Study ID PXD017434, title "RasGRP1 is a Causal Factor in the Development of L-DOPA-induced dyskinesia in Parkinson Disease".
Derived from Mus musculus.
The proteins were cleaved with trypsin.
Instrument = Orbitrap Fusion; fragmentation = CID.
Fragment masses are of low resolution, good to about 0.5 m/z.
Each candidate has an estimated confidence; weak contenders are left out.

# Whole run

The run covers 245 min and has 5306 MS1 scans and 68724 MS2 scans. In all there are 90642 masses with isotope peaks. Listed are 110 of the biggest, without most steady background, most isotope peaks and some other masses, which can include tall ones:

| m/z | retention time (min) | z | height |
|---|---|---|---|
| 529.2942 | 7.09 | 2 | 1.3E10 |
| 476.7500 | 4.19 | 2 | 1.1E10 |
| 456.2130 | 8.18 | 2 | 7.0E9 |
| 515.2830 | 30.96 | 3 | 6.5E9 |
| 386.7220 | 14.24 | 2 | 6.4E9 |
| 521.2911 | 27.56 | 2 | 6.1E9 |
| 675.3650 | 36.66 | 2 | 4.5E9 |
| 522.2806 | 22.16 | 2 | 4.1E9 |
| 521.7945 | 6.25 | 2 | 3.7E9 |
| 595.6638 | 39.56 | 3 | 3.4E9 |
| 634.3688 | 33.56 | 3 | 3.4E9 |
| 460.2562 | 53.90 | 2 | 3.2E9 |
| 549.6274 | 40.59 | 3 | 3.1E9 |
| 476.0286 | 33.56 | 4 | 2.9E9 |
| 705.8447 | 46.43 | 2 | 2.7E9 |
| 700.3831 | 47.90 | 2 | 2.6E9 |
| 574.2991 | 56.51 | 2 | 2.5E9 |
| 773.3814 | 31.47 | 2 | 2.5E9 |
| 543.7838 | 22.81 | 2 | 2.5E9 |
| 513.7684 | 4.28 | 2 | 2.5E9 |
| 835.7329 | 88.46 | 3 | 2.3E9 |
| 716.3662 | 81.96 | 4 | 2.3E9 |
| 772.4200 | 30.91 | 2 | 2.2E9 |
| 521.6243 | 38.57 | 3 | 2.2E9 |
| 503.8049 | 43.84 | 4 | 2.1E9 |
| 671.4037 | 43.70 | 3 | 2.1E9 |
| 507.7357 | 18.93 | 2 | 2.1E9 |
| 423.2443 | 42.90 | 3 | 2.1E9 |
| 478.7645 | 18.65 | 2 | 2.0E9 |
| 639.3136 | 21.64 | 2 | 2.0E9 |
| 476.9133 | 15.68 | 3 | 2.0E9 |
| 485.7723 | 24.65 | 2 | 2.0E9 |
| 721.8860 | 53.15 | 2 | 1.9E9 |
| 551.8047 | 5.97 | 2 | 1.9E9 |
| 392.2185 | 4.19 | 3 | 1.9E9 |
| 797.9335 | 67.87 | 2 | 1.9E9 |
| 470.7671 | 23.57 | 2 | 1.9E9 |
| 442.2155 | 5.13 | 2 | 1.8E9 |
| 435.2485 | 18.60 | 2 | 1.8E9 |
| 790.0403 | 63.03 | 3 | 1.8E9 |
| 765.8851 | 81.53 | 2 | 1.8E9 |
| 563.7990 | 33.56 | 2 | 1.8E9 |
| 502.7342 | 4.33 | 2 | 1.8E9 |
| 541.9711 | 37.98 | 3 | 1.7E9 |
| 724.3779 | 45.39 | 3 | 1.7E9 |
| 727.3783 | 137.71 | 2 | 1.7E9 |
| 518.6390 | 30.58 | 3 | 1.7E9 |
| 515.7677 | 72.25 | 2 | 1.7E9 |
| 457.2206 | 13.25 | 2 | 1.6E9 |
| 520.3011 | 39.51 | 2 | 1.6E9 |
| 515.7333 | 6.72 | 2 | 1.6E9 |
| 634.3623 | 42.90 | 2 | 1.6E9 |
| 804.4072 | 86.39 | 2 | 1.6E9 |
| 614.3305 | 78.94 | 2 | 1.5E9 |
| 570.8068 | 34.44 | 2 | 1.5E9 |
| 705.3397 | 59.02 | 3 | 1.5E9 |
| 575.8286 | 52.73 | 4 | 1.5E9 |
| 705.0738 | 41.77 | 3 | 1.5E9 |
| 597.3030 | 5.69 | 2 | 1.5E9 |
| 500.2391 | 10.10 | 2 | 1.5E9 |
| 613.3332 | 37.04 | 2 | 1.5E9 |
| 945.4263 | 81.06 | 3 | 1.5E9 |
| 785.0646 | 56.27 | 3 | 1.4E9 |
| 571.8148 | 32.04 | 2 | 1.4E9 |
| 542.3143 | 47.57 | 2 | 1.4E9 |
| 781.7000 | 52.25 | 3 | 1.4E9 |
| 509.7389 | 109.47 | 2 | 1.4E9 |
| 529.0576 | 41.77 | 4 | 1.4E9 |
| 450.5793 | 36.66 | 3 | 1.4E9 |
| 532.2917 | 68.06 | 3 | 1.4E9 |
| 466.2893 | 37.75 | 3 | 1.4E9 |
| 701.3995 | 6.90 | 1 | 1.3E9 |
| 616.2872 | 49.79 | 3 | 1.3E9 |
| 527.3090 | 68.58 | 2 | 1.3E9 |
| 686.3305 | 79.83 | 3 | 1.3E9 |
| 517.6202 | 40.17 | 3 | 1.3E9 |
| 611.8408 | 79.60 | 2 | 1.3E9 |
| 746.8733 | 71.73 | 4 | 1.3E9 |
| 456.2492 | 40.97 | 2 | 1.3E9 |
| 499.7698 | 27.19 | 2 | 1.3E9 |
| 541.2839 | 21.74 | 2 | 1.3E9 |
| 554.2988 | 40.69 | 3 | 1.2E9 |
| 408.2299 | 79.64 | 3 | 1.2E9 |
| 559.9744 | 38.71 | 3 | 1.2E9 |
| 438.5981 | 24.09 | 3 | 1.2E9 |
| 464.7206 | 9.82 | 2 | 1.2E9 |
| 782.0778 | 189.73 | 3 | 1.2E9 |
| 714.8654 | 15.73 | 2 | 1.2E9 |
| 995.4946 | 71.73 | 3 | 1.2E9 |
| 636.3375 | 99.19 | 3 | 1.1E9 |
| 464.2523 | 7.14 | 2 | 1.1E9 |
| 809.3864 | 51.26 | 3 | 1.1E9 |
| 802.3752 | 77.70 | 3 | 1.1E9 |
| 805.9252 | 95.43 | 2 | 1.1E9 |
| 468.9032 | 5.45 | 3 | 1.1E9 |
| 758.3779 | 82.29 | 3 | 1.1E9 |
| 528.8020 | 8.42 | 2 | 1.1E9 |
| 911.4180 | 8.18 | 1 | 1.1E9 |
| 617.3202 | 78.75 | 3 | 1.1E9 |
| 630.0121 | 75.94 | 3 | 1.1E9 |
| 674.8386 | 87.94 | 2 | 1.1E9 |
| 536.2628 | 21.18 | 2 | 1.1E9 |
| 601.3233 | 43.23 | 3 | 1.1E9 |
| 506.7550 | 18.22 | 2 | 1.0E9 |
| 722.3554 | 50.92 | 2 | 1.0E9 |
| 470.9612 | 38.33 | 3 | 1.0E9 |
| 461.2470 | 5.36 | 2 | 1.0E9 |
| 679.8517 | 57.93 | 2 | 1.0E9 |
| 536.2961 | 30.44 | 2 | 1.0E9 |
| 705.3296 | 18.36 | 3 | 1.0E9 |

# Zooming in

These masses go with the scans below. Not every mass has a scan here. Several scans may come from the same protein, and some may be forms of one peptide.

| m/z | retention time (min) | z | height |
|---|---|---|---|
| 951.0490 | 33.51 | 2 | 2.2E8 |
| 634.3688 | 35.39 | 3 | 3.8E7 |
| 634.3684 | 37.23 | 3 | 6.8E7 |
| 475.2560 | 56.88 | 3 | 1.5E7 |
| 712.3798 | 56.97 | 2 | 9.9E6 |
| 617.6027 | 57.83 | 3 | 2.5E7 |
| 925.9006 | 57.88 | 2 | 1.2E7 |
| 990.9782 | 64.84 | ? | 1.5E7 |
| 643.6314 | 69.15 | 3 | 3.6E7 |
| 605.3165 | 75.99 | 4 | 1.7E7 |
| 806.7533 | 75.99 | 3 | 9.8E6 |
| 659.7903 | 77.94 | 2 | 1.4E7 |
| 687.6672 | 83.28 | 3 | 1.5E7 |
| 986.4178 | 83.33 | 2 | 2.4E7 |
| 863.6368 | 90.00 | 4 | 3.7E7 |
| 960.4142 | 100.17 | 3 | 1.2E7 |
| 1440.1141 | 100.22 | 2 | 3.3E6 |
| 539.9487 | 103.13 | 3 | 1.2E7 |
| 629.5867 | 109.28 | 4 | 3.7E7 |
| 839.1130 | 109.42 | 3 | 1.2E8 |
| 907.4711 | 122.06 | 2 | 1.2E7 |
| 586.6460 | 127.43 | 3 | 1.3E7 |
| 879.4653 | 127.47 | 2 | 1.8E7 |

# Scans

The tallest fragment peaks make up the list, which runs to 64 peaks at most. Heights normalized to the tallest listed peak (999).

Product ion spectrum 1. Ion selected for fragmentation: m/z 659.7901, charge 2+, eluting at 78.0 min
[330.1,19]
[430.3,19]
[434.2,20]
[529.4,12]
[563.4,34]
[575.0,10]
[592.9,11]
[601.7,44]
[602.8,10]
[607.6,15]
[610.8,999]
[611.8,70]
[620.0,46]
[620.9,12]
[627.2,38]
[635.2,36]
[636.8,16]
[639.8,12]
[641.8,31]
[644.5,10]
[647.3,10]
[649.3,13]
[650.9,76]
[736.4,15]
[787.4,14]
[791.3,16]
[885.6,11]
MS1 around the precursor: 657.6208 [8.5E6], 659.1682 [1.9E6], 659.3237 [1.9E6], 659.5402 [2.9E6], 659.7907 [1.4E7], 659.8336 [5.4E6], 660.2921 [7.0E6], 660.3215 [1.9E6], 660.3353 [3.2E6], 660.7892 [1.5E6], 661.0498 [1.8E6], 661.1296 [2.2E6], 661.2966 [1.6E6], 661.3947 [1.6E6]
Labelled peaks: 434.2 (y3+), 563.4 (y4+), 627.2 (b3+), 787.4 (b5-H3PO4+), 610.8 (prec-H3PO4++), 650.9 (prec-H2O++)
Match: [TMT6plex]-MS[Phospho]VEEVC[Carbamidomethyl]R
Match confidence: confident
Not ruled out: -
From: Sodium/potassium-transporting ATPase subunit alpha-3 (Atp1a3, Q6PIC6)

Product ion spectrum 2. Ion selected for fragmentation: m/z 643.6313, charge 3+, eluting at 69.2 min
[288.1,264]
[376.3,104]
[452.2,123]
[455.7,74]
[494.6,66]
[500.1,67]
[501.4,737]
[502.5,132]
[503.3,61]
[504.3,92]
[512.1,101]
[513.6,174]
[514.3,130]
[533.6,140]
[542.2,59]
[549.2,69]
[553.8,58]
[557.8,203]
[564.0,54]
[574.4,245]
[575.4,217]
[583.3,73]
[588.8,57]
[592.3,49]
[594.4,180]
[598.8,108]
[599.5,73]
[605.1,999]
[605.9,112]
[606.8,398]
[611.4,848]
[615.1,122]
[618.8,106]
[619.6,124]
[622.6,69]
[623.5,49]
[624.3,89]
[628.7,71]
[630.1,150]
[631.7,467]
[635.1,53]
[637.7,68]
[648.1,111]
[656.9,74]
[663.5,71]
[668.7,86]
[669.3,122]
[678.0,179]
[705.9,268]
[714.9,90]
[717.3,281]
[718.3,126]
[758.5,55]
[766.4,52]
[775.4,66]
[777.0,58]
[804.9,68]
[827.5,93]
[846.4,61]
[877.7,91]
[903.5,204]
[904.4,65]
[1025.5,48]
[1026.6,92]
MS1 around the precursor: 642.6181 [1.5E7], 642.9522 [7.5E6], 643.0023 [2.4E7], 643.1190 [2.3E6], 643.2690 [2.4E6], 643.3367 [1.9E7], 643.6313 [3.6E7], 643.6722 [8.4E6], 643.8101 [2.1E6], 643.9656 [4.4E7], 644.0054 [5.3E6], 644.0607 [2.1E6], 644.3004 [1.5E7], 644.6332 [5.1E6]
Labelled peaks: 501.4 (y4+), 630.1 (y5+), 717.3 (y6+), 846.4 (y7+), 903.5 (y8+), 452.2 (y8++), 1026.6 (b7+), 513.6 (b7++), 542.2 (b8++), 606.8 (b9++), 557.8 (b9-H3PO4++), 705.9 (b11-H2O++), 827.5 (b6-H3PO4+ or b13++), 611.4 (prec-H3PO4+++), 502.5 (y4+ M+1), 718.3 (y6+ M+1), 904.4 (y8+ M+1)
Match: [TMT6plex]-VDNSS[Phospho]LTGESEPQTR
Match confidence: tentative
Not ruled out: [TMT6plex]-VDNS[Phospho]SLTGESEPQTR (doubtful)
The peaks do not settle the modification site.
From: Sodium/potassium-transporting ATPase subunit alpha-3 (Atp1a3, Q6PIC6) (or a close relative)

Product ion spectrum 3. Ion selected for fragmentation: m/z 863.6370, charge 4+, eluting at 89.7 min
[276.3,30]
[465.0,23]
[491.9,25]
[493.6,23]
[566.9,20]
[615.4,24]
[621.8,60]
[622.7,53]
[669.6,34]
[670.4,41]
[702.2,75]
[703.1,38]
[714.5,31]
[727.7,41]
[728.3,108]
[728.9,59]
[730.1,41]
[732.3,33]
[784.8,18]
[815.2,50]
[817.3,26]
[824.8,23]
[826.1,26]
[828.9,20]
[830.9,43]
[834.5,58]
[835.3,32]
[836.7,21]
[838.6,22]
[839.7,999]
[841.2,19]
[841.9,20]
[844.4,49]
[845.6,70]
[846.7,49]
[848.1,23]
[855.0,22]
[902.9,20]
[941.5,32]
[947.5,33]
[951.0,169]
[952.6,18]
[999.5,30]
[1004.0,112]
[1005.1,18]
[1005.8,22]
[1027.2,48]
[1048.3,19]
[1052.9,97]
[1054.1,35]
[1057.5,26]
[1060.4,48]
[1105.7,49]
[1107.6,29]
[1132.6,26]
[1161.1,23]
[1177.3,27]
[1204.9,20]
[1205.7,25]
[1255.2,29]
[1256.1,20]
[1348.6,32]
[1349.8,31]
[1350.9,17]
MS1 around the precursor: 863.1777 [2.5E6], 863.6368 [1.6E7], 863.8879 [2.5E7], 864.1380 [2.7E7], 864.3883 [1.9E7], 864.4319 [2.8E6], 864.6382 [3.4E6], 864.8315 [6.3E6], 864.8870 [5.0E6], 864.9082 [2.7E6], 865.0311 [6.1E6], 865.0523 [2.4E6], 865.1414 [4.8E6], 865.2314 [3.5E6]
Labelled peaks: 276.3 (y2+), 615.4 (y5+), 844.4 (y7+), 728.3 (y12++), 1004.0 (y16++), 1052.9 (y17++), 732.3 (b5+), 845.6 (b6+), 1132.6 (b9+), 1348.6 (b11+), 1105.7 (b18++), 1255.2 (y22-H3PO4++), 846.7 (b6+ M+1), 1349.8 (b11+ M+1)
Match: [TMT6plex]-VDNSSLTGESEPQTRS[Phospho]PDC[Carbamidomethyl]THDNPLETR
Match confidence: leaning
Not ruled out: [TMT6plex]-VDNSSLTGESEPQT[Phospho]RSPDC[Carbamidomethyl]THDNPLETR (doubtful)
The peaks do not settle the modification site.
From: Sodium/potassium-transporting ATPase subunit alpha-3 (Atp1a3, Q6PIC6)

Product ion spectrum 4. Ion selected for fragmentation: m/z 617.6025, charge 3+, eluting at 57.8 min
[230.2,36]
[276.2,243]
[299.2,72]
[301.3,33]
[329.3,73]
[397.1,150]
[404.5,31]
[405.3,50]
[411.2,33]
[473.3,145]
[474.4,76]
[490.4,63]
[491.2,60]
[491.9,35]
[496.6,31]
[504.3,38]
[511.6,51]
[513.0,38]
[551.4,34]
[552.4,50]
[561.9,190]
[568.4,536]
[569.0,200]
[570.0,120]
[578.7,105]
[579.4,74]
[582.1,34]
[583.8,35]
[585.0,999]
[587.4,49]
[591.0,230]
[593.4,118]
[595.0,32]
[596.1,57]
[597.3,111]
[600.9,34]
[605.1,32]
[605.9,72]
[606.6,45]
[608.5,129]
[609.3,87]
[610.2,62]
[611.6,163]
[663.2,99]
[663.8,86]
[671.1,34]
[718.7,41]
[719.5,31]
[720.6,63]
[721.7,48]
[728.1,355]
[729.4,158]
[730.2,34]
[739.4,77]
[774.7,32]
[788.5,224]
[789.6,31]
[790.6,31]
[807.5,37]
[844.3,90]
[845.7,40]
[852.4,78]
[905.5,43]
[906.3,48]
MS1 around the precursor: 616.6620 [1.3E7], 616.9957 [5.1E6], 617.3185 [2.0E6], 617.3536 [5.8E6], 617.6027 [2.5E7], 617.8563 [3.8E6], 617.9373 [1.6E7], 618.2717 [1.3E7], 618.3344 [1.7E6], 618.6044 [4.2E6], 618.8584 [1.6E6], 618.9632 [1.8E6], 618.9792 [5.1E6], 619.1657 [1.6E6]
Labelled peaks: 276.2 (y2+), 405.3 (y3+), 729.4 (y6+), 844.3 (y7+), 728.1 (y12++), 397.1 (b1+), 561.9 (b7++), 788.5 (b11++), 597.3 (y5-H2O+), 739.4 (b11-H3PO4++), 585.0 (prec-H3PO4+++), 611.6 (prec-H2O+++)
Match: [TMT6plex]-S[Phospho]PDC[Carbamidomethyl]THDNPLETR
Match confidence: confident
Not ruled out: -
From: Sodium/potassium-transporting ATPase subunit alpha-3 (Atp1a3, Q6PIC6)

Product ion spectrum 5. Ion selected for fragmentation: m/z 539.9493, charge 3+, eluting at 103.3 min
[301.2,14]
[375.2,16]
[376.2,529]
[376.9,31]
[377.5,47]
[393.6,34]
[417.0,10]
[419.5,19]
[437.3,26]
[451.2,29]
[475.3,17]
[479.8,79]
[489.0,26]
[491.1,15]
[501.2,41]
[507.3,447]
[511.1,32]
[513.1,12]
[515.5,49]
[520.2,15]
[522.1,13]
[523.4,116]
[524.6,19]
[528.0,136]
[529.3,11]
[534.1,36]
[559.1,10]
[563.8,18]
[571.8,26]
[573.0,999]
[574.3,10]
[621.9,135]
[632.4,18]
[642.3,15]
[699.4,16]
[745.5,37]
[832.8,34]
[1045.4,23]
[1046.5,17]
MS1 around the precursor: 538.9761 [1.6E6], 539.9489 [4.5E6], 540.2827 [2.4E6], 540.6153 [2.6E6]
Labelled peaks: 376.2 (y1+), 437.3 (y6++), 745.5 (b4+), 489.0 (b7++), 621.9 (b9++), 479.8 (b7-H2O++), 1045.4 (b8-H3PO4+), 523.4 (b8-H3PO4++), 507.3 (prec-H3PO4+++), 534.1 (prec-H2O+++), 1046.5 (b8-H3PO4+ M+1)
Match: [TMT6plex]-C[Carbamidomethyl]IELSSGS[Phospho]VK[TMT6plex]
Match confidence: leaning
Not ruled out: [TMT6plex]-C[Carbamidomethyl]IELSS[Phospho]GSVK[TMT6plex] (doubtful)
The peaks do not settle the modification site.
From: Sodium/potassium-transporting ATPase subunit alpha-3 (Atp1a3, Q6PIC6)

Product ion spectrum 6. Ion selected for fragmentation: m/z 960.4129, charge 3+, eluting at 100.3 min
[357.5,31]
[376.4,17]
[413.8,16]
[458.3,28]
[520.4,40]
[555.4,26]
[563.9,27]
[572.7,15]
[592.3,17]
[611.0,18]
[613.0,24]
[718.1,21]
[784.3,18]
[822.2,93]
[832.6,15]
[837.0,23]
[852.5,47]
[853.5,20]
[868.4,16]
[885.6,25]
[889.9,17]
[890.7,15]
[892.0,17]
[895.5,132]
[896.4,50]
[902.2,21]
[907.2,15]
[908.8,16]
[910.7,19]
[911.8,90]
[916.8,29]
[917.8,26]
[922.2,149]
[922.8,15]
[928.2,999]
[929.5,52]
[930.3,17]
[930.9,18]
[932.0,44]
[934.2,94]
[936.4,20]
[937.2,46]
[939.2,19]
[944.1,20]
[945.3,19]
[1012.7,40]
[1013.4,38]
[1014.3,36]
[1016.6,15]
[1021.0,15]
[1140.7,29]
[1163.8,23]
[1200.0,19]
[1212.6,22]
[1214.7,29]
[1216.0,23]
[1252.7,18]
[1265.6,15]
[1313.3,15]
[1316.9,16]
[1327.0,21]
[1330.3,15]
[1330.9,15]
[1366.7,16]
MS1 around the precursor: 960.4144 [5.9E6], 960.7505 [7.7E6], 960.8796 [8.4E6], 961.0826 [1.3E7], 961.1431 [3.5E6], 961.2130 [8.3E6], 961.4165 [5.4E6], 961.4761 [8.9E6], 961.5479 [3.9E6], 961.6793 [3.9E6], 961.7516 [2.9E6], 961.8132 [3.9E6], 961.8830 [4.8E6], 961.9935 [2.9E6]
Labelled peaks: 852.5 (y5+), 1012.7 (y6+), 1214.7 (y8+), 520.4 (b5++), 934.2 (b12++), 911.8 (y13-H2O++), 357.5 (b3-H3PO4++), 885.6 (b12-H3PO4++), 928.2 (prec-H3PO4+++), 853.5 (y5+ M+1)
Match: [TMT6plex]-K[TMT6plex]GS[Phospho]LDS[Phospho]DNDDSDC[Carbamidomethyl]PYSEK[TMT6plex]
Match confidence: fairly confident
Not ruled out: [TMT6plex]-K[TMT6plex]GS[Phospho]LDSDNDDS[Phospho]DC[Carbamidomethyl]PYSEK[TMT6plex] (doubtful)
The peaks do not settle the modification site.
From: Electrogenic sodium bicarbonate cotransporter 1 (Slc4a4, O88343)

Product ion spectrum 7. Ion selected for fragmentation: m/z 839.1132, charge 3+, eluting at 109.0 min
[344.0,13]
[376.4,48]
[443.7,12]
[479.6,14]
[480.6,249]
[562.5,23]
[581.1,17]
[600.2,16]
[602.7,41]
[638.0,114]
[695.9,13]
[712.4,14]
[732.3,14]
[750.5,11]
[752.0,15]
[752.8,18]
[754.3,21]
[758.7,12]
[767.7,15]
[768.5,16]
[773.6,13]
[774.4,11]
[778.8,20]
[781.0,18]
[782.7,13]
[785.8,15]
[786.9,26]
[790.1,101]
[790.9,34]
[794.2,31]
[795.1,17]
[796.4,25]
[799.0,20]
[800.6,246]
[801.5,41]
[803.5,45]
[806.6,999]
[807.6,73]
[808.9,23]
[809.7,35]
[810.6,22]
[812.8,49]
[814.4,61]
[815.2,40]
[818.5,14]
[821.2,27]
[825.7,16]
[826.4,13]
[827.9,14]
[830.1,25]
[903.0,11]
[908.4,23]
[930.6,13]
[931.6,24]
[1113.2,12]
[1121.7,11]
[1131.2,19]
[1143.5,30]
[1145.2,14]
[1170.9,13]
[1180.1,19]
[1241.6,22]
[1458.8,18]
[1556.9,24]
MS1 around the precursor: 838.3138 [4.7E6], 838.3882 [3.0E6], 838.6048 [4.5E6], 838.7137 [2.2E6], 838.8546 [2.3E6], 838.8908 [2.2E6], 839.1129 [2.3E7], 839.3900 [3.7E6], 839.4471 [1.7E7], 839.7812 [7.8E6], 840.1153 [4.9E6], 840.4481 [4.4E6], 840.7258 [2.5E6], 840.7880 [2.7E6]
Labelled peaks: 376.4 (y1+), 602.7 (y3+), 480.6 (y4++), 638.0 (y7++), 1241.6 (b9+), 1556.9 (b12+), 1458.8 (b12-H3PO4+), 806.6 (prec-H3PO4+++)
Match: [TMT6plex]-NLTSSS[Phospho]LNDISDK[TMT6plex]PEK[TMT6plex]
Match confidence: tentative
Not ruled out: [TMT6plex]-NLTS[Phospho]SSLNDISDK[TMT6plex]PEK[TMT6plex] (doubtful); [TMT6plex]-NLTSS[Phospho]SLNDISDK[TMT6plex]PEK[TMT6plex] (doubtful)
The peaks do not settle the modification site.
From: Electrogenic sodium bicarbonate cotransporter 1 (Slc4a4, O88343)

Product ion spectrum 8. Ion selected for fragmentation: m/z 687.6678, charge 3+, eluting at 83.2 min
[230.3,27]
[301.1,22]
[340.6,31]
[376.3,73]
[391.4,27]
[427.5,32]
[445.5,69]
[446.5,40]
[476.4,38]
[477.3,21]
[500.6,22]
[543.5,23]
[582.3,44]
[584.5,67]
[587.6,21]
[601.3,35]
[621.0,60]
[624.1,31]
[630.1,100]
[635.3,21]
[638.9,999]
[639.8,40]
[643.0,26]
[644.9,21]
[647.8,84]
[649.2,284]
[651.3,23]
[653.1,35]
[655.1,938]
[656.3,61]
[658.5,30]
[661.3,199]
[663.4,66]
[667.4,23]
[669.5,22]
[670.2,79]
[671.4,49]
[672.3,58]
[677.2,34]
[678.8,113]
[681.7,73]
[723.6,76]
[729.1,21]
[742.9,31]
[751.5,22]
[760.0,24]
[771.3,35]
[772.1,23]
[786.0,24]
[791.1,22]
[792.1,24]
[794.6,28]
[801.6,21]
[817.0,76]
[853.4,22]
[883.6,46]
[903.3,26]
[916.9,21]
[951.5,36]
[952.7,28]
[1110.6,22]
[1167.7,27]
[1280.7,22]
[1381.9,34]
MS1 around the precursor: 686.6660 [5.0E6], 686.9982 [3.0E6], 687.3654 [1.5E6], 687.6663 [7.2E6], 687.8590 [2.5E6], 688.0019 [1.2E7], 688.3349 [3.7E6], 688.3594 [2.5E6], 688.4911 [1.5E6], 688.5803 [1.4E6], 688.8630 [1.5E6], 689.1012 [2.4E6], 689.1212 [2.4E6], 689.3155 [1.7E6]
Labelled peaks: 376.3 (y1+), 543.5 (y2+), 951.5 (y6+), 476.4 (y6++), 723.6 (b4+), 883.6 (b5+), 1110.6 (b7+), 1167.7 (b8+), 584.5 (b8++), 1280.7 (b9+), 1381.9 (b10+), 760.0 (b11++), 445.5 (y2-H3PO4+), 663.4 (y3-NH3+), 427.5 (y6-H3PO4++), 621.0 (y9-H3PO4++), 678.8 (y10-H3PO4++), 729.1 (y11-H3PO4++), 786.0 (y12-H3PO4++), 794.6 (b12-H3PO4++), 661.3 (y9-H2O++ or y9-NH3++), 655.1 (prec-H3PO4+++), 952.7 (y6+ M+1)
Match: [TMT6plex]-YNTDC[Carbamidomethyl]VQGLTHS[Phospho]K[TMT6plex]
Match confidence: confident
Not ruled out: -
From: Sodium/potassium-transporting ATPase subunit alpha-3 (Atp1a3, Q6PIC6)

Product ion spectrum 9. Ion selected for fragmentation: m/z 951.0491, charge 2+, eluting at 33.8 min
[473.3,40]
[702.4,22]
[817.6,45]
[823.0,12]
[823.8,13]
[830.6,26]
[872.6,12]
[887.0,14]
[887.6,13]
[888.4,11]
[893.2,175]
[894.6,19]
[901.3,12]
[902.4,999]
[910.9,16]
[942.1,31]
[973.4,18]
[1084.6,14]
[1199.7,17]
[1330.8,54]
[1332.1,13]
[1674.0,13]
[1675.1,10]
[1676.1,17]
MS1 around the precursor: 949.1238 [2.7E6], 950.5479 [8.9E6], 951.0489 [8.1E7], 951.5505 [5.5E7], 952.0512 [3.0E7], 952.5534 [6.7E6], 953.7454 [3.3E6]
Labelled peaks: 473.3 (y2+), 702.4 (b2+), 817.6 (b3+), 1330.8 (b6-H3PO4+), 902.4 (prec-H3PO4++), 942.1 (prec-H2O++)
Match: [TMT6plex]-K[TMT6plex]DDK[TMT6plex]SS[Phospho]PK[TMT6plex]
Match confidence: leaning
Not ruled out: [TMT6plex]-K[TMT6plex]DDK[TMT6plex]S[Phospho]SPK[TMT6plex] (doubtful)
The peaks do not settle the modification site.
From: Sodium/potassium-transporting ATPase subunit alpha-3 (Atp1a3, Q6PIC6)

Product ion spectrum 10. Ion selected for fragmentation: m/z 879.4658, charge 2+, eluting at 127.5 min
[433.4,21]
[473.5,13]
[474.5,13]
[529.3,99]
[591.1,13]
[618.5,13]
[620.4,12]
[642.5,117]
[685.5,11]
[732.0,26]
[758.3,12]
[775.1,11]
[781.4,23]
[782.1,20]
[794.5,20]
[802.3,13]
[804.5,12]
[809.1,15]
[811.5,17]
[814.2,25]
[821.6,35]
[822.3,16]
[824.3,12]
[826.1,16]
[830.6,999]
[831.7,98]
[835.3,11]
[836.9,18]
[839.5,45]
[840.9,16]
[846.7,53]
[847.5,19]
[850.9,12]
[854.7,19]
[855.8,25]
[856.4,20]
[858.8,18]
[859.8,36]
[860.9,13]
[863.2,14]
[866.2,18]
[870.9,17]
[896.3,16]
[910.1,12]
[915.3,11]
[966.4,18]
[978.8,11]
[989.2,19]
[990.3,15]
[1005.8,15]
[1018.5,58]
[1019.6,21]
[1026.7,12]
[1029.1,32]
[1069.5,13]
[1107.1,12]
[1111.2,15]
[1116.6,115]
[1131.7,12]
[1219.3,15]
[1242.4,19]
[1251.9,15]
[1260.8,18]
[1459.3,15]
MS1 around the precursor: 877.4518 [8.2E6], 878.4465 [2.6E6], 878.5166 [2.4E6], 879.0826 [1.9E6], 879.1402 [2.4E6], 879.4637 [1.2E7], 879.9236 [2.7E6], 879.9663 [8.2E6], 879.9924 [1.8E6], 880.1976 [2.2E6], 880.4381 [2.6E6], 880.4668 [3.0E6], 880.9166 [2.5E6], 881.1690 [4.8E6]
Labelled peaks: 1116.6 (y7+), 529.3 (b3+), 642.5 (b4+), 1018.5 (y7-H3PO4+), 1131.7 (y8-H3PO4+), 830.6 (prec-H3PO4++)
Match: [TMT6plex]-VAEIPFNS[Phospho]TNK[TMT6plex]
Match confidence: fairly confident
Not ruled out: [TMT6plex]-VAEIPFNST[Phospho]NK[TMT6plex] (doubtful)
The peaks do not settle the modification site.
From: Sodium/potassium-transporting ATPase subunit alpha-3 (Atp1a3, Q6PIC6) (or a close relative)

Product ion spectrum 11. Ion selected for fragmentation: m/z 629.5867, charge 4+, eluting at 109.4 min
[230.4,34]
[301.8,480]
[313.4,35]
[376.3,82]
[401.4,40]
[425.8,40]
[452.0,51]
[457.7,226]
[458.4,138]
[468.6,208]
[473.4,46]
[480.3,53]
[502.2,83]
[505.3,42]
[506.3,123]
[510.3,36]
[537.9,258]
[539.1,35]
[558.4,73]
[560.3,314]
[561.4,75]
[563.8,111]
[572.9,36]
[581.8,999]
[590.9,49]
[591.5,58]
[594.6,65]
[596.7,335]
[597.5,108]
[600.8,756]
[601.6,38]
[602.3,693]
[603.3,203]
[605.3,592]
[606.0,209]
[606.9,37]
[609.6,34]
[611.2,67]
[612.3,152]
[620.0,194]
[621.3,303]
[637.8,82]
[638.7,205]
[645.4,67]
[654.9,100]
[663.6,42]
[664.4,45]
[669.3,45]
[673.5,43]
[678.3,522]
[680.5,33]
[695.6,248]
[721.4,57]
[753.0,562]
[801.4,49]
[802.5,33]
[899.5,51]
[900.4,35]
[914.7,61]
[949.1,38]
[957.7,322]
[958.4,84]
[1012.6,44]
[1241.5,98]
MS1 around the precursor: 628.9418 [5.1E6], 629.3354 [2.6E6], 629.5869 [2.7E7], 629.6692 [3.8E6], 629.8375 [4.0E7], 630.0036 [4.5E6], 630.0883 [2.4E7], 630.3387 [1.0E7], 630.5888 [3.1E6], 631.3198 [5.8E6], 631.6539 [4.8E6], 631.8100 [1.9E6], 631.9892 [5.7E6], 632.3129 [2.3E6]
Labelled peaks: 376.3 (y1+), 505.3 (y2+), 602.3 (y3+), 301.8 (y3++), 480.3 (y4++), 537.9 (y5++), 581.8 (y6++), 637.8 (y7++), 695.6 (y8++), 502.2 (y9+++), 558.4 (b3+), 645.4 (b4+), 899.5 (b6+), 1012.6 (b7+), 563.8 (b8++), 1241.5 (b9+), 621.3 (b9++), 678.3 (b10++), 721.4 (b11++), 957.7 (b13++), 801.4 (b6-H3PO4+), 914.7 (b7-H3PO4+), 612.3 (b9-H2O++), 605.3 (prec-H3PO4++++), 603.3 (y3+ M+1), 900.4 (b6+ M+1)
Match: [TMT6plex]-NLTSS[Phospho]SLNDISDK[TMT6plex]PEK[TMT6plex]
Match confidence: tentative
Not ruled out: [TMT6plex]-NLTSSS[Phospho]LNDISDK[TMT6plex]PEK[TMT6plex] (doubtful); [TMT6plex]-NLTS[Phospho]SSLNDISDK[TMT6plex]PEK[TMT6plex] (doubtful)
The peaks do not settle the modification site.
From: Electrogenic sodium bicarbonate cotransporter 1 (Slc4a4, O88343)

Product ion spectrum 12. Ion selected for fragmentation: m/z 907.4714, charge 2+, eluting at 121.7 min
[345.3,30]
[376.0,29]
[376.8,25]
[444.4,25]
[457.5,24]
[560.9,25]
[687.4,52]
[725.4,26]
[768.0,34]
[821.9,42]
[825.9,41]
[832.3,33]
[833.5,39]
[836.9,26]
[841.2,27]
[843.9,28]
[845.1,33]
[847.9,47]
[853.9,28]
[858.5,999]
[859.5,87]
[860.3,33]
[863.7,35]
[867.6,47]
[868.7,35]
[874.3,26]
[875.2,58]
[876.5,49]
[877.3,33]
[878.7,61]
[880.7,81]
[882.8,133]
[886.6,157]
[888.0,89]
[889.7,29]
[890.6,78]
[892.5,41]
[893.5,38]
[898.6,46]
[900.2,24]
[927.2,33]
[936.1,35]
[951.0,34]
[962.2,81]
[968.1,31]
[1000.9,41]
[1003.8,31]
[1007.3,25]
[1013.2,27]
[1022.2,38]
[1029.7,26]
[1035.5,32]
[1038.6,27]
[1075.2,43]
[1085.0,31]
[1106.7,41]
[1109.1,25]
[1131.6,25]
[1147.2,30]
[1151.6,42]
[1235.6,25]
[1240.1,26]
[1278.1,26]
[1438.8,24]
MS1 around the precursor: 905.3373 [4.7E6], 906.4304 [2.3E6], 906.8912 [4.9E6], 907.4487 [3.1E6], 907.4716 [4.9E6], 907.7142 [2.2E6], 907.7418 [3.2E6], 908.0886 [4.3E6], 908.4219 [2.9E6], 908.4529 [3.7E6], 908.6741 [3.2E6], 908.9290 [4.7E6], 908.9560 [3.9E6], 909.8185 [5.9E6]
Labelled peaks: 889.7 (y6+), 345.3 (b1+), 444.4 (b2+), 687.4 (b5+), 1438.8 (b12+), 1038.6 (y7-H2O+), 1029.7 (y8-H3PO4+), 858.5 (prec-H3PO4++)
Match: [TMT6plex]-DVAGDAS[Phospho]ESALLK[TMT6plex]
Match confidence: tentative
Not ruled out: [TMT6plex]-DVAGDASES[Phospho]ALLK[TMT6plex] (doubtful)
The peaks do not settle the modification site.
From: Sodium/potassium-transporting ATPase subunit alpha-3 (Atp1a3, Q6PIC6)

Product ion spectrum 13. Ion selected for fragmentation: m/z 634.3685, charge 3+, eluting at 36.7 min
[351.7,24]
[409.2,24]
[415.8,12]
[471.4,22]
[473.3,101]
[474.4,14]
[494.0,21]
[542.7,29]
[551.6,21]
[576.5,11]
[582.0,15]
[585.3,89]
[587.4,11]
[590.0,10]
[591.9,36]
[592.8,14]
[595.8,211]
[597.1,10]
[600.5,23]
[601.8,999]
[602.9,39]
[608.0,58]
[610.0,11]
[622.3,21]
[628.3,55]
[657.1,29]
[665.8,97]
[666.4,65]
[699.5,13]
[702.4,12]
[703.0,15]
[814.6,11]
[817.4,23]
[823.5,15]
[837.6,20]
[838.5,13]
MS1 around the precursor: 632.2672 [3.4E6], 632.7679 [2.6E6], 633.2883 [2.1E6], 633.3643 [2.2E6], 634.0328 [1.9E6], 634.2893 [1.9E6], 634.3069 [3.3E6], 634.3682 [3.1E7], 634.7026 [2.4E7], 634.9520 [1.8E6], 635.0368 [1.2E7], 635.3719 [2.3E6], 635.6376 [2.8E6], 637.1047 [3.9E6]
Labelled peaks: 473.3 (y2+), 600.5 (y6++), 817.4 (b3+), 409.2 (b3++), 494.0 (y5-H3PO4++), 551.6 (y6-H3PO4++), 665.8 (b6-H3PO4++), 601.8 (prec-H3PO4+++), 474.4 (y2+ M+1)
Match: [TMT6plex]-K[TMT6plex]DDK[TMT6plex]SS[Phospho]PK[TMT6plex]
Match confidence: leaning
Not ruled out: [TMT6plex]-K[TMT6plex]DDK[TMT6plex]S[Phospho]SPK[TMT6plex] (doubtful)
The peaks do not settle the modification site.
From: Sodium/potassium-transporting ATPase subunit alpha-3 (Atp1a3, Q6PIC6)

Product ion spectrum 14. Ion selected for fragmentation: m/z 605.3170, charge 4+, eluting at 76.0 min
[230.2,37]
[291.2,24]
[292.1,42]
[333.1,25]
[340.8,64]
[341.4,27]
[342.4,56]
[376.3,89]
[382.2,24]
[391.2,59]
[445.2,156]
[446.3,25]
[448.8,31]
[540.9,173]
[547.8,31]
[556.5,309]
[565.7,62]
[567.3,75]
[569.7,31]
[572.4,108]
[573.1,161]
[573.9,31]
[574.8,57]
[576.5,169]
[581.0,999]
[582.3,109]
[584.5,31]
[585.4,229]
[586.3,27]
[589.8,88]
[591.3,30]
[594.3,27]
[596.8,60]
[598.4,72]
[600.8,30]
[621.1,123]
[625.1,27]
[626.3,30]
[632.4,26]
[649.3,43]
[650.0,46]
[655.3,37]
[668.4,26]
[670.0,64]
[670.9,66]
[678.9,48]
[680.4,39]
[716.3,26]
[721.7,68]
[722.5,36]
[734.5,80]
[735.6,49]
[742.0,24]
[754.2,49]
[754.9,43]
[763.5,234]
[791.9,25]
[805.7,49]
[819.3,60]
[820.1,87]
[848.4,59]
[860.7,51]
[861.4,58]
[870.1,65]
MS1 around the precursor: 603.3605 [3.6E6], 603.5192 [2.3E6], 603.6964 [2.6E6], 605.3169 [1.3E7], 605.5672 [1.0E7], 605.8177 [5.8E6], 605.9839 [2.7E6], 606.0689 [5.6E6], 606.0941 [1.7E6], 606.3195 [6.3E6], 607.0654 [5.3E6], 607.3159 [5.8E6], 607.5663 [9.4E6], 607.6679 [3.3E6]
Labelled peaks: 376.3 (y1+), 680.4 (y3+), 589.8 (y8++), 445.2 (y2-H3PO4+), 582.3 (y3-H3PO4+), 621.1 (b6++ or y9-H3PO4++), 581.0 (prec-H3PO4++++), 446.3 (y2-H3PO4+ M+1)
Match: [TMT6plex]-K[TMT6plex]YNTDC[Carbamidomethyl]VQGLTHS[Phospho]K[TMT6plex]
Match confidence: confident
Not ruled out: -
From: Sodium/potassium-transporting ATPase subunit alpha-3 (Atp1a3, Q6PIC6)

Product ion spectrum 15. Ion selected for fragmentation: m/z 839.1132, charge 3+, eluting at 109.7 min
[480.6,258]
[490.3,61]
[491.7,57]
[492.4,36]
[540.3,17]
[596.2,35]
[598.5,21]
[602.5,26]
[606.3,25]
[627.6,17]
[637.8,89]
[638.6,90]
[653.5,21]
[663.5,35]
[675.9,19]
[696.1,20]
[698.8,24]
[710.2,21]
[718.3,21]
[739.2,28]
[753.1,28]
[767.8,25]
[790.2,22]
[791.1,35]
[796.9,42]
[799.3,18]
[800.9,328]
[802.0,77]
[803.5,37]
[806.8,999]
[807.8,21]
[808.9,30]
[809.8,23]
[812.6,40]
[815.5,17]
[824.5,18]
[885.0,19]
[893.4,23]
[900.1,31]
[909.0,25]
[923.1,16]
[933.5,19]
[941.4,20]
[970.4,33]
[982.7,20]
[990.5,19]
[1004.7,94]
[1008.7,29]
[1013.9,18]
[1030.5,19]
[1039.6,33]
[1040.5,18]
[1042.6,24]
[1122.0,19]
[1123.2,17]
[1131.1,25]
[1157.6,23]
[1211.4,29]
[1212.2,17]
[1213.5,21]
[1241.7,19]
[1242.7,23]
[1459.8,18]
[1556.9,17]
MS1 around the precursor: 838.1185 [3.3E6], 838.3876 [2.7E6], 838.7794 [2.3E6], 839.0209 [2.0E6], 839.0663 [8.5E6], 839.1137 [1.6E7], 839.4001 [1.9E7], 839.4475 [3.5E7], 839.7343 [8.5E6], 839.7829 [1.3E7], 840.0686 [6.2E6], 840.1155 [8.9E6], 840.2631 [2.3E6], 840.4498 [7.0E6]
Labelled peaks: 602.5 (y3+), 480.6 (y4++), 638.6 (b3+), 812.6 (b5+), 1241.7 (b9+), 1556.9 (b12+), 627.6 (b4-H3PO4+), 909.0 (b13-H3PO4++), 806.8 (prec-H3PO4+++)
Match: [TMT6plex]-NLT[Phospho]SSSLNDISDK[TMT6plex]PEK[TMT6plex]
Match confidence: tentative
Not ruled out: [TMT6plex]-NLTS[Phospho]SSLNDISDK[TMT6plex]PEK[TMT6plex] (doubtful); [TMT6plex]-NLTSS[Phospho]SLNDISDK[TMT6plex]PEK[TMT6plex] (doubtful); [TMT6plex]-NLTSSS[Phospho]LNDISDK[TMT6plex]PEK[TMT6plex] (doubtful)
The peaks do not settle the modification site.
From: Electrogenic sodium bicarbonate cotransporter 1 (Slc4a4, O88343)

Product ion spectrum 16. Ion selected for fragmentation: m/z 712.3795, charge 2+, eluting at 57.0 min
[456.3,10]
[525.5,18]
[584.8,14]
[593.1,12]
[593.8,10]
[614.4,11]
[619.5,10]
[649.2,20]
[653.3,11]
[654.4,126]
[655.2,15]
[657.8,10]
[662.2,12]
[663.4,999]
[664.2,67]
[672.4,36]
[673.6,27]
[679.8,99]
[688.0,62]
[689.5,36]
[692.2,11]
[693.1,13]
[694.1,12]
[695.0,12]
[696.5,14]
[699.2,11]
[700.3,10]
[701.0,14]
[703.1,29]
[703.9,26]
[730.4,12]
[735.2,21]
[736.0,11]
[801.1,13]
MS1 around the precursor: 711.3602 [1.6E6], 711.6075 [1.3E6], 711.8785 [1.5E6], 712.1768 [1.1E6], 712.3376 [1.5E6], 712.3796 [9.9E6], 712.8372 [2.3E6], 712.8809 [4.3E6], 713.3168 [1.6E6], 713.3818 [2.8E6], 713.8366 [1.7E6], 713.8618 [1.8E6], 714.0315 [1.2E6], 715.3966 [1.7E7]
Labelled peaks: 663.4 (prec-H3PO4++), 703.1 (prec-H2O++)
Match: [TMT6plex]-IIS[Phospho]AHGC[Carbamidomethyl]K[TMT6plex]
Match confidence: fairly confident
Not ruled out: -
From: Sodium/potassium-transporting ATPase subunit alpha-3 (Atp1a3, Q6PIC6)

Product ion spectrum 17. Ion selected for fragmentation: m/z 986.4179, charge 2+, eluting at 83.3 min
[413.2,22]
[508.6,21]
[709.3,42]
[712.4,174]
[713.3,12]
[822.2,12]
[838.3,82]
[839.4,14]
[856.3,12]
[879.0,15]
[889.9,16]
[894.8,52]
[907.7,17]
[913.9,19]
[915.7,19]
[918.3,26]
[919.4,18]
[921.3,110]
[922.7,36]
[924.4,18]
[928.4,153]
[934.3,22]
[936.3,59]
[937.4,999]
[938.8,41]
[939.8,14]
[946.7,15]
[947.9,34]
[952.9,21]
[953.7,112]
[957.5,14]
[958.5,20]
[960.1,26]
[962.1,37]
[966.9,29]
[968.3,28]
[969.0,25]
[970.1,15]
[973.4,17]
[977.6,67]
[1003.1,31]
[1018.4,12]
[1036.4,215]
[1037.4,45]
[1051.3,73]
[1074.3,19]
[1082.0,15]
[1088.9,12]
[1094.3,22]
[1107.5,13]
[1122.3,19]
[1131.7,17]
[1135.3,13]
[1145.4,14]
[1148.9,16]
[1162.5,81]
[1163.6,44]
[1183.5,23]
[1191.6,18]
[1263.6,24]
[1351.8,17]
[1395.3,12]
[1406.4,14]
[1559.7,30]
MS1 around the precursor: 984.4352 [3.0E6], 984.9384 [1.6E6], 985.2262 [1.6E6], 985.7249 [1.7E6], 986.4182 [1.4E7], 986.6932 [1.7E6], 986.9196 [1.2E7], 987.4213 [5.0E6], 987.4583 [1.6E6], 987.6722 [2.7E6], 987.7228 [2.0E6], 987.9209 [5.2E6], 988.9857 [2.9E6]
Labelled peaks: 413.2 (y3+), 712.4 (y6+), 936.3 (y8+), 1051.3 (y9+), 1263.6 (y11+), 709.3 (b4+), 921.3 (b6+), 1036.4 (b7+), 1559.7 (b12+), 838.3 (y8-H3PO4+), 918.3 (y8-H2O+), 1162.5 (b9-H3PO4+), 937.4 (prec-H3PO4++), 977.6 (prec-H2O++), 713.3 (y6+ M+1), 839.4 (y8-H3PO4+ M+1), 919.4 (y8-H2O+ M+1), 1037.4 (b7+ M+1), 1163.6 (b9-H3PO4+ M+1)
Match: [TMT6plex]-MFSNPDN[Deamidated]GS[Phospho]PAMTHR
Match confidence: fairly confident
Not ruled out: -
From: Electrogenic sodium bicarbonate cotransporter 1 (Slc4a4, O88343)

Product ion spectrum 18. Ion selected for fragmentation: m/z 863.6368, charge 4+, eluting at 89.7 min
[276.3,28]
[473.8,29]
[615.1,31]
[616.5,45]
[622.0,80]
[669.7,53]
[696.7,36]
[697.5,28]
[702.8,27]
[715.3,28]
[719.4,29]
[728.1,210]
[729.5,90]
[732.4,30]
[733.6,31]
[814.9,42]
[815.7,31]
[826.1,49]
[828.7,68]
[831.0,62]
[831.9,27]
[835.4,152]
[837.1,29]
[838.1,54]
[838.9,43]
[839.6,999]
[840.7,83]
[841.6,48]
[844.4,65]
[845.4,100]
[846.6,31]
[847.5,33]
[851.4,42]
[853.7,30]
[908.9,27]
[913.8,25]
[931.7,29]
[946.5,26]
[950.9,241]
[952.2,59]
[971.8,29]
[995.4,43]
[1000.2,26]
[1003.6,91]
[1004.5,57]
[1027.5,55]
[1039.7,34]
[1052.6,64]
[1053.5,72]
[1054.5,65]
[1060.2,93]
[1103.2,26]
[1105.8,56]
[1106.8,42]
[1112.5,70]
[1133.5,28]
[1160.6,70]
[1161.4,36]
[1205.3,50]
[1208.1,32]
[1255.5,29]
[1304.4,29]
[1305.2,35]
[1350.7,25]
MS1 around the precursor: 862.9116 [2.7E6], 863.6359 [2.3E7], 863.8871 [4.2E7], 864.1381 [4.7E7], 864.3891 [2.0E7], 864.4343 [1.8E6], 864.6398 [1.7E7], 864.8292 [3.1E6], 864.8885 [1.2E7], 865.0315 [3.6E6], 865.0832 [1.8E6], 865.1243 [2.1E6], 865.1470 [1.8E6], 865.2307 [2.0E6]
Compared with scan 4, the neutral mass is about 1600.73 Da heavier. Shared peaks include that scan's y2+, y6+, y7+ and y12++.
Labelled peaks: 276.3 (y2+), 729.5 (y6+), 844.4 (y7+), 728.1 (y12++), 1052.6 (y17++), 1160.6 (y19++), 732.4 (b5+), 845.4 (b6+), 946.5 (b7+), 950.9 (b16-H3PO4++), 839.6 (prec-H3PO4++++)
Match: [TMT6plex]-VDNSSLTGESEPQTRS[Phospho]PDC[Carbamidomethyl]THDNPLETR
Match confidence: fairly confident
Not ruled out: -
From: Sodium/potassium-transporting ATPase subunit alpha-3 (Atp1a3, Q6PIC6)

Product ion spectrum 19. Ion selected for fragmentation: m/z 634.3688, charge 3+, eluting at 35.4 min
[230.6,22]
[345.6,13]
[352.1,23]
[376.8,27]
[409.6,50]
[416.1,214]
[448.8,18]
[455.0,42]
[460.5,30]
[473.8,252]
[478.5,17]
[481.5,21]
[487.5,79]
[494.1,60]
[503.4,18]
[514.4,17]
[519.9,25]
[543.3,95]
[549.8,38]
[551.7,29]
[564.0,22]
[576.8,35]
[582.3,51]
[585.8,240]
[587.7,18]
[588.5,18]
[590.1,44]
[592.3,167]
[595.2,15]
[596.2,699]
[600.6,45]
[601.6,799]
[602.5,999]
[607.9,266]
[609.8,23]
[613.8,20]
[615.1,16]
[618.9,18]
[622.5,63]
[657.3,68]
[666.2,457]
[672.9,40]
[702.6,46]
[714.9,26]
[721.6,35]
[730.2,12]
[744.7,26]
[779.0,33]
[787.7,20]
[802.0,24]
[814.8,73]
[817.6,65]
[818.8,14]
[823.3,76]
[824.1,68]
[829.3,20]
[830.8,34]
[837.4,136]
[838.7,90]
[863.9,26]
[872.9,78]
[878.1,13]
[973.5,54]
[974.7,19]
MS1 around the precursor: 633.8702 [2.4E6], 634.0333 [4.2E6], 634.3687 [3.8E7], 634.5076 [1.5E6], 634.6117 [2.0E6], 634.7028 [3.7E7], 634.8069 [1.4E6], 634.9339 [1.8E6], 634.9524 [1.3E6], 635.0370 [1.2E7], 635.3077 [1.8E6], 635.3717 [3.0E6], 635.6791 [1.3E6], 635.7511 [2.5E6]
Labelled peaks: 416.1 (y3++), 543.3 (y5++), 721.6 (y6++), 779.0 (y7++), 817.6 (b3+), 973.5 (b5-H3PO4+), 487.5 (b5-H3PO4++), 601.6 (prec-H3PO4+++), 974.7 (b5-H3PO4+ M+1)
Match: [TMT6plex]-DDK[TMT6plex]SS[Phospho]PK[TMT6plex]K[TMT6plex]
Match confidence: leaning
Not ruled out: [TMT6plex]-K[TMT6plex]DDK[TMT6plex]S[Phospho]SPK[TMT6plex] (doubtful); [TMT6plex]-DDK[TMT6plex]S[Phospho]SPK[TMT6plex]K[TMT6plex] (doubtful)
From: Sodium/potassium-transporting ATPase subunit alpha-3 (Atp1a3, Q6PIC6), if the peptide is right

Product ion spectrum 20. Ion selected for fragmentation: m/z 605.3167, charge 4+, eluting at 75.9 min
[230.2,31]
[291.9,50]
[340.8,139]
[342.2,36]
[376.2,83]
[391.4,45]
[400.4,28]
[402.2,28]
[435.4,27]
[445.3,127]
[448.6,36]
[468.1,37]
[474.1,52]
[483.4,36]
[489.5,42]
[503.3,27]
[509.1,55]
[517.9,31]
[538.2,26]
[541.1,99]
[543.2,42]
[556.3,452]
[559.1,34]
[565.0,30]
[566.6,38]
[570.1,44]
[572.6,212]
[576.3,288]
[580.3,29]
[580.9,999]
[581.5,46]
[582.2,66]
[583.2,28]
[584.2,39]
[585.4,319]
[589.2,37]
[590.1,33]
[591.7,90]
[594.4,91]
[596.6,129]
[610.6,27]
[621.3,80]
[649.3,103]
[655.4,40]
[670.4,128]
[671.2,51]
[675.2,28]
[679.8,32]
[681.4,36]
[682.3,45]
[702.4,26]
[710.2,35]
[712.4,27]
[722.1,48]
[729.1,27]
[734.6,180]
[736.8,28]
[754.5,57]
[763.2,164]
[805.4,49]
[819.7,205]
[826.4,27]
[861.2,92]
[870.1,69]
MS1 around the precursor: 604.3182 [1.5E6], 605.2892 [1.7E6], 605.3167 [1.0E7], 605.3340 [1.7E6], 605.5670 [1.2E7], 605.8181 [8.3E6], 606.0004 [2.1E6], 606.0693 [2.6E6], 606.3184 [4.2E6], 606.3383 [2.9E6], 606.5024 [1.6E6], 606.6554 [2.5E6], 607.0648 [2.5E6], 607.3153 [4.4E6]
Against scan 8, this peptide measures about 357.26 Da heavier. Shared peaks include that scan's y1+ and y2+. Moved by the same mass, divided by the ion's charge: scan 8's b8++ to 763.2 (b9++ here).
Labelled peaks: 376.2 (y1+), 543.2 (y2+), 340.8 (y3++), 734.6 (b8++), 763.2 (b9++), 819.7 (b10++), 445.3 (y2-H3PO4+), 861.2 (b11-H2O++), 649.3 (b13-H3PO4+++), 541.1 (b5++ or y8-H3PO4++), 621.3 (b6++ or y9-H3PO4++), 580.9 (prec-H3PO4++++)
Match: [TMT6plex]-K[TMT6plex]YNTDC[Carbamidomethyl]VQGLTHS[Phospho]K[TMT6plex]
Match confidence: confident
Not ruled out: -
From: Sodium/potassium-transporting ATPase subunit alpha-3 (Atp1a3, Q6PIC6)

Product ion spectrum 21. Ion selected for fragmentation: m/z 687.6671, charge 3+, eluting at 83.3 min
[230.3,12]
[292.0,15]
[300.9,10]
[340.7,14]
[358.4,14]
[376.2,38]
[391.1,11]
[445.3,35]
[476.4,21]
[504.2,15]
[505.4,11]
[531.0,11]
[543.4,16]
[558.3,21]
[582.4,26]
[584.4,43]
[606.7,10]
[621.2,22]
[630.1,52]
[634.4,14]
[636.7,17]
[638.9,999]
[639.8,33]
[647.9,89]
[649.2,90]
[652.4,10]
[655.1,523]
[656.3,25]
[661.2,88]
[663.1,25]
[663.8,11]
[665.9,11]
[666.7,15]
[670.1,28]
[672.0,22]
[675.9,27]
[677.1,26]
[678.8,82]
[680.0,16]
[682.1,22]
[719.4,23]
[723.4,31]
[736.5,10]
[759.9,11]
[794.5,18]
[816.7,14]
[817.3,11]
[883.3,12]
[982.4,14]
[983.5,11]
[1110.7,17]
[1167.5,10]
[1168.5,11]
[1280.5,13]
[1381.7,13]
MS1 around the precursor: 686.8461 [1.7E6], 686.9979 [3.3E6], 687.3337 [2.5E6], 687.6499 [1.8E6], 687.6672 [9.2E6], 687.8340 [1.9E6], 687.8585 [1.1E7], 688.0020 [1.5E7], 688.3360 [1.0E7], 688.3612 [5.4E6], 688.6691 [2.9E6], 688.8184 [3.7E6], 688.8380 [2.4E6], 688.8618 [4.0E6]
The same precursor as scan 8 and at about the same time. Recurring here: scan 8's b4+, b8++, y1+ and y6++.
Labelled peaks: 376.2 (y1+), 476.4 (y6++), 670.1 (y9++), 723.4 (b4+), 584.4 (b8++), 445.3 (y2-H3PO4+), 582.4 (y3-H3PO4+), 621.2 (y9-H3PO4++), 678.8 (y10-H3PO4++), 661.2 (y9-H2O++ or y9-NH3++), 655.1 (prec-H3PO4+++)
Match: [TMT6plex]-YNTDC[Carbamidomethyl]VQGLTHS[Phospho]K[TMT6plex]
Match confidence: confident
Not ruled out: -
From: Sodium/potassium-transporting ATPase subunit alpha-3 (Atp1a3, Q6PIC6)

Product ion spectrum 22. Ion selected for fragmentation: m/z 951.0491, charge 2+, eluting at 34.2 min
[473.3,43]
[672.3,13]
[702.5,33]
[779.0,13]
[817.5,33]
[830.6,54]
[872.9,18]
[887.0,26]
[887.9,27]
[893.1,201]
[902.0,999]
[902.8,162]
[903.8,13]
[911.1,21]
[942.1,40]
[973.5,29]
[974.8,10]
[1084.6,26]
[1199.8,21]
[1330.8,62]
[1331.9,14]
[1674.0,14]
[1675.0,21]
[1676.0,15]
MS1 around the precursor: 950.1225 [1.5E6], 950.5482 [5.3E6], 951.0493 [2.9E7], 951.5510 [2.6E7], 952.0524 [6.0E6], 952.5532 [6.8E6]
Labelled peaks: 473.3 (y2+), 1084.6 (y5+), 1199.8 (y6+), 702.5 (b2+), 817.5 (b3+), 1330.8 (b6-H3PO4+), 902.0 (prec-H3PO4++), 942.1 (prec-H2O++), 1331.9 (b6-H3PO4+ M+1)
Match: [TMT6plex]-K[TMT6plex]DDK[TMT6plex]SS[Phospho]PK[TMT6plex]
Match confidence: leaning
Not ruled out: [TMT6plex]-K[TMT6plex]DDK[TMT6plex]S[Phospho]SPK[TMT6plex] (doubtful)
The peaks do not settle the modification site.
From: Sodium/potassium-transporting ATPase subunit alpha-3 (Atp1a3, Q6PIC6)

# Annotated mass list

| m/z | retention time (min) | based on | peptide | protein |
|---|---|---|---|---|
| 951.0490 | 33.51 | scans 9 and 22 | [TMT6plex]-K[TMT6plex]DDK[TMT6plex]SS[Phospho]PK[TMT6plex] (site uncertain) | Atp1a3 |
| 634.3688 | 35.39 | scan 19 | [TMT6plex]-DDK[TMT6plex]SS[Phospho]PK[TMT6plex]K[TMT6plex] (uncertain) | Atp1a3, if the peptide is right |
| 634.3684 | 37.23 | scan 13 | [TMT6plex]-K[TMT6plex]DDK[TMT6plex]SS[Phospho]PK[TMT6plex] (site uncertain) | Atp1a3 |
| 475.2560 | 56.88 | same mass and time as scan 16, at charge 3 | [TMT6plex]-IIS[Phospho]AHGC[Carbamidomethyl]K[TMT6plex] | Atp1a3 |
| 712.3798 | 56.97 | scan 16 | [TMT6plex]-IIS[Phospho]AHGC[Carbamidomethyl]K[TMT6plex] | Atp1a3 |
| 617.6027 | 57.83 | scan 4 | [TMT6plex]-S[Phospho]PDC[Carbamidomethyl]THDNPLETR | Atp1a3 |
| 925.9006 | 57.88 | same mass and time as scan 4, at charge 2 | [TMT6plex]-S[Phospho]PDC[Carbamidomethyl]THDNPLETR | Atp1a3 |
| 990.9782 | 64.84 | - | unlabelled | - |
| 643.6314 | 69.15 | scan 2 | [TMT6plex]-VDNSS[Phospho]LTGESEPQTR (site uncertain) | Atp1a3 (or a close relative) |
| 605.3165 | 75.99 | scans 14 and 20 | [TMT6plex]-K[TMT6plex]YNTDC[Carbamidomethyl]VQGLTHS[Phospho]K[TMT6plex] | Atp1a3 |
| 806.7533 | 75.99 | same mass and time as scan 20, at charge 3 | [TMT6plex]-K[TMT6plex]YNTDC[Carbamidomethyl]VQGLTHS[Phospho]K[TMT6plex] | Atp1a3 |
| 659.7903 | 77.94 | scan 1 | [TMT6plex]-MS[Phospho]VEEVC[Carbamidomethyl]R | Atp1a3 |
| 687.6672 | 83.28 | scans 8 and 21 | [TMT6plex]-YNTDC[Carbamidomethyl]VQGLTHS[Phospho]K[TMT6plex] | Atp1a3 |
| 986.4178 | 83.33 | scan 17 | [TMT6plex]-MFSNPDN[Deamidated]GS[Phospho]PAMTHR | Slc4a4 |
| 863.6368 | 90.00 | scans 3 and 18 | [TMT6plex]-VDNSSLTGESEPQTRS[Phospho]PDC[Carbamidomethyl]THDNPLETR | Atp1a3 |
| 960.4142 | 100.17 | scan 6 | [TMT6plex]-K[TMT6plex]GS[Phospho]LDS[Phospho]DNDDSDC[Carbamidomethyl]PYSEK[TMT6plex] (site uncertain) | Slc4a4 |
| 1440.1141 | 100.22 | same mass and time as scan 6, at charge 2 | [TMT6plex]-K[TMT6plex]GS[Phospho]LDS[Phospho]DNDDSDC[Carbamidomethyl]PYSEK[TMT6plex] (site uncertain) | Slc4a4 |
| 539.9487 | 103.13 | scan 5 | [TMT6plex]-C[Carbamidomethyl]IELSSGS[Phospho]VK[TMT6plex] (site uncertain) | Atp1a3 |
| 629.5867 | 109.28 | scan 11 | [TMT6plex]-NLTSS[Phospho]SLNDISDK[TMT6plex]PEK[TMT6plex] (site uncertain) | Slc4a4 |
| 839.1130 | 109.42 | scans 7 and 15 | [TMT6plex]-NLTSSS[Phospho]LNDISDK[TMT6plex]PEK[TMT6plex] (site uncertain) | Slc4a4 |
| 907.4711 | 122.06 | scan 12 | [TMT6plex]-DVAGDAS[Phospho]ESALLK[TMT6plex] (site uncertain) | Atp1a3 |
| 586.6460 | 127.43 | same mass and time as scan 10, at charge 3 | [TMT6plex]-VAEIPFNS[Phospho]TNK[TMT6plex] (site uncertain) | Atp1a3 (or a close relative) |
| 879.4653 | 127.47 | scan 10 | [TMT6plex]-VAEIPFNS[Phospho]TNK[TMT6plex] (site uncertain) | Atp1a3 (or a close relative) |

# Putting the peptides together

- Scans 1, 2, 3, 4, 5, 8, 9, 10, 12, 13, 14, 16, 18, 20, 21 and 22: 11 peptides of Sodium/potassium-transporting ATPase subunit alpha-3 (Atp1a3, Q6PIC6). These scans cover residues 5-12, 36-57, 195-230, 436-458 and 467-477 of its 1013 residues. 2 of the peptides could also come from a close relative. Scan 19 may belong here too.
- Scans 6, 7, 11, 15 and 17: 3 peptides of Electrogenic sodium bicarbonate cotransporter 1 (Slc4a4, O88343). These scans cover residues 237-267 and 1024-1041 of its 1079 residues.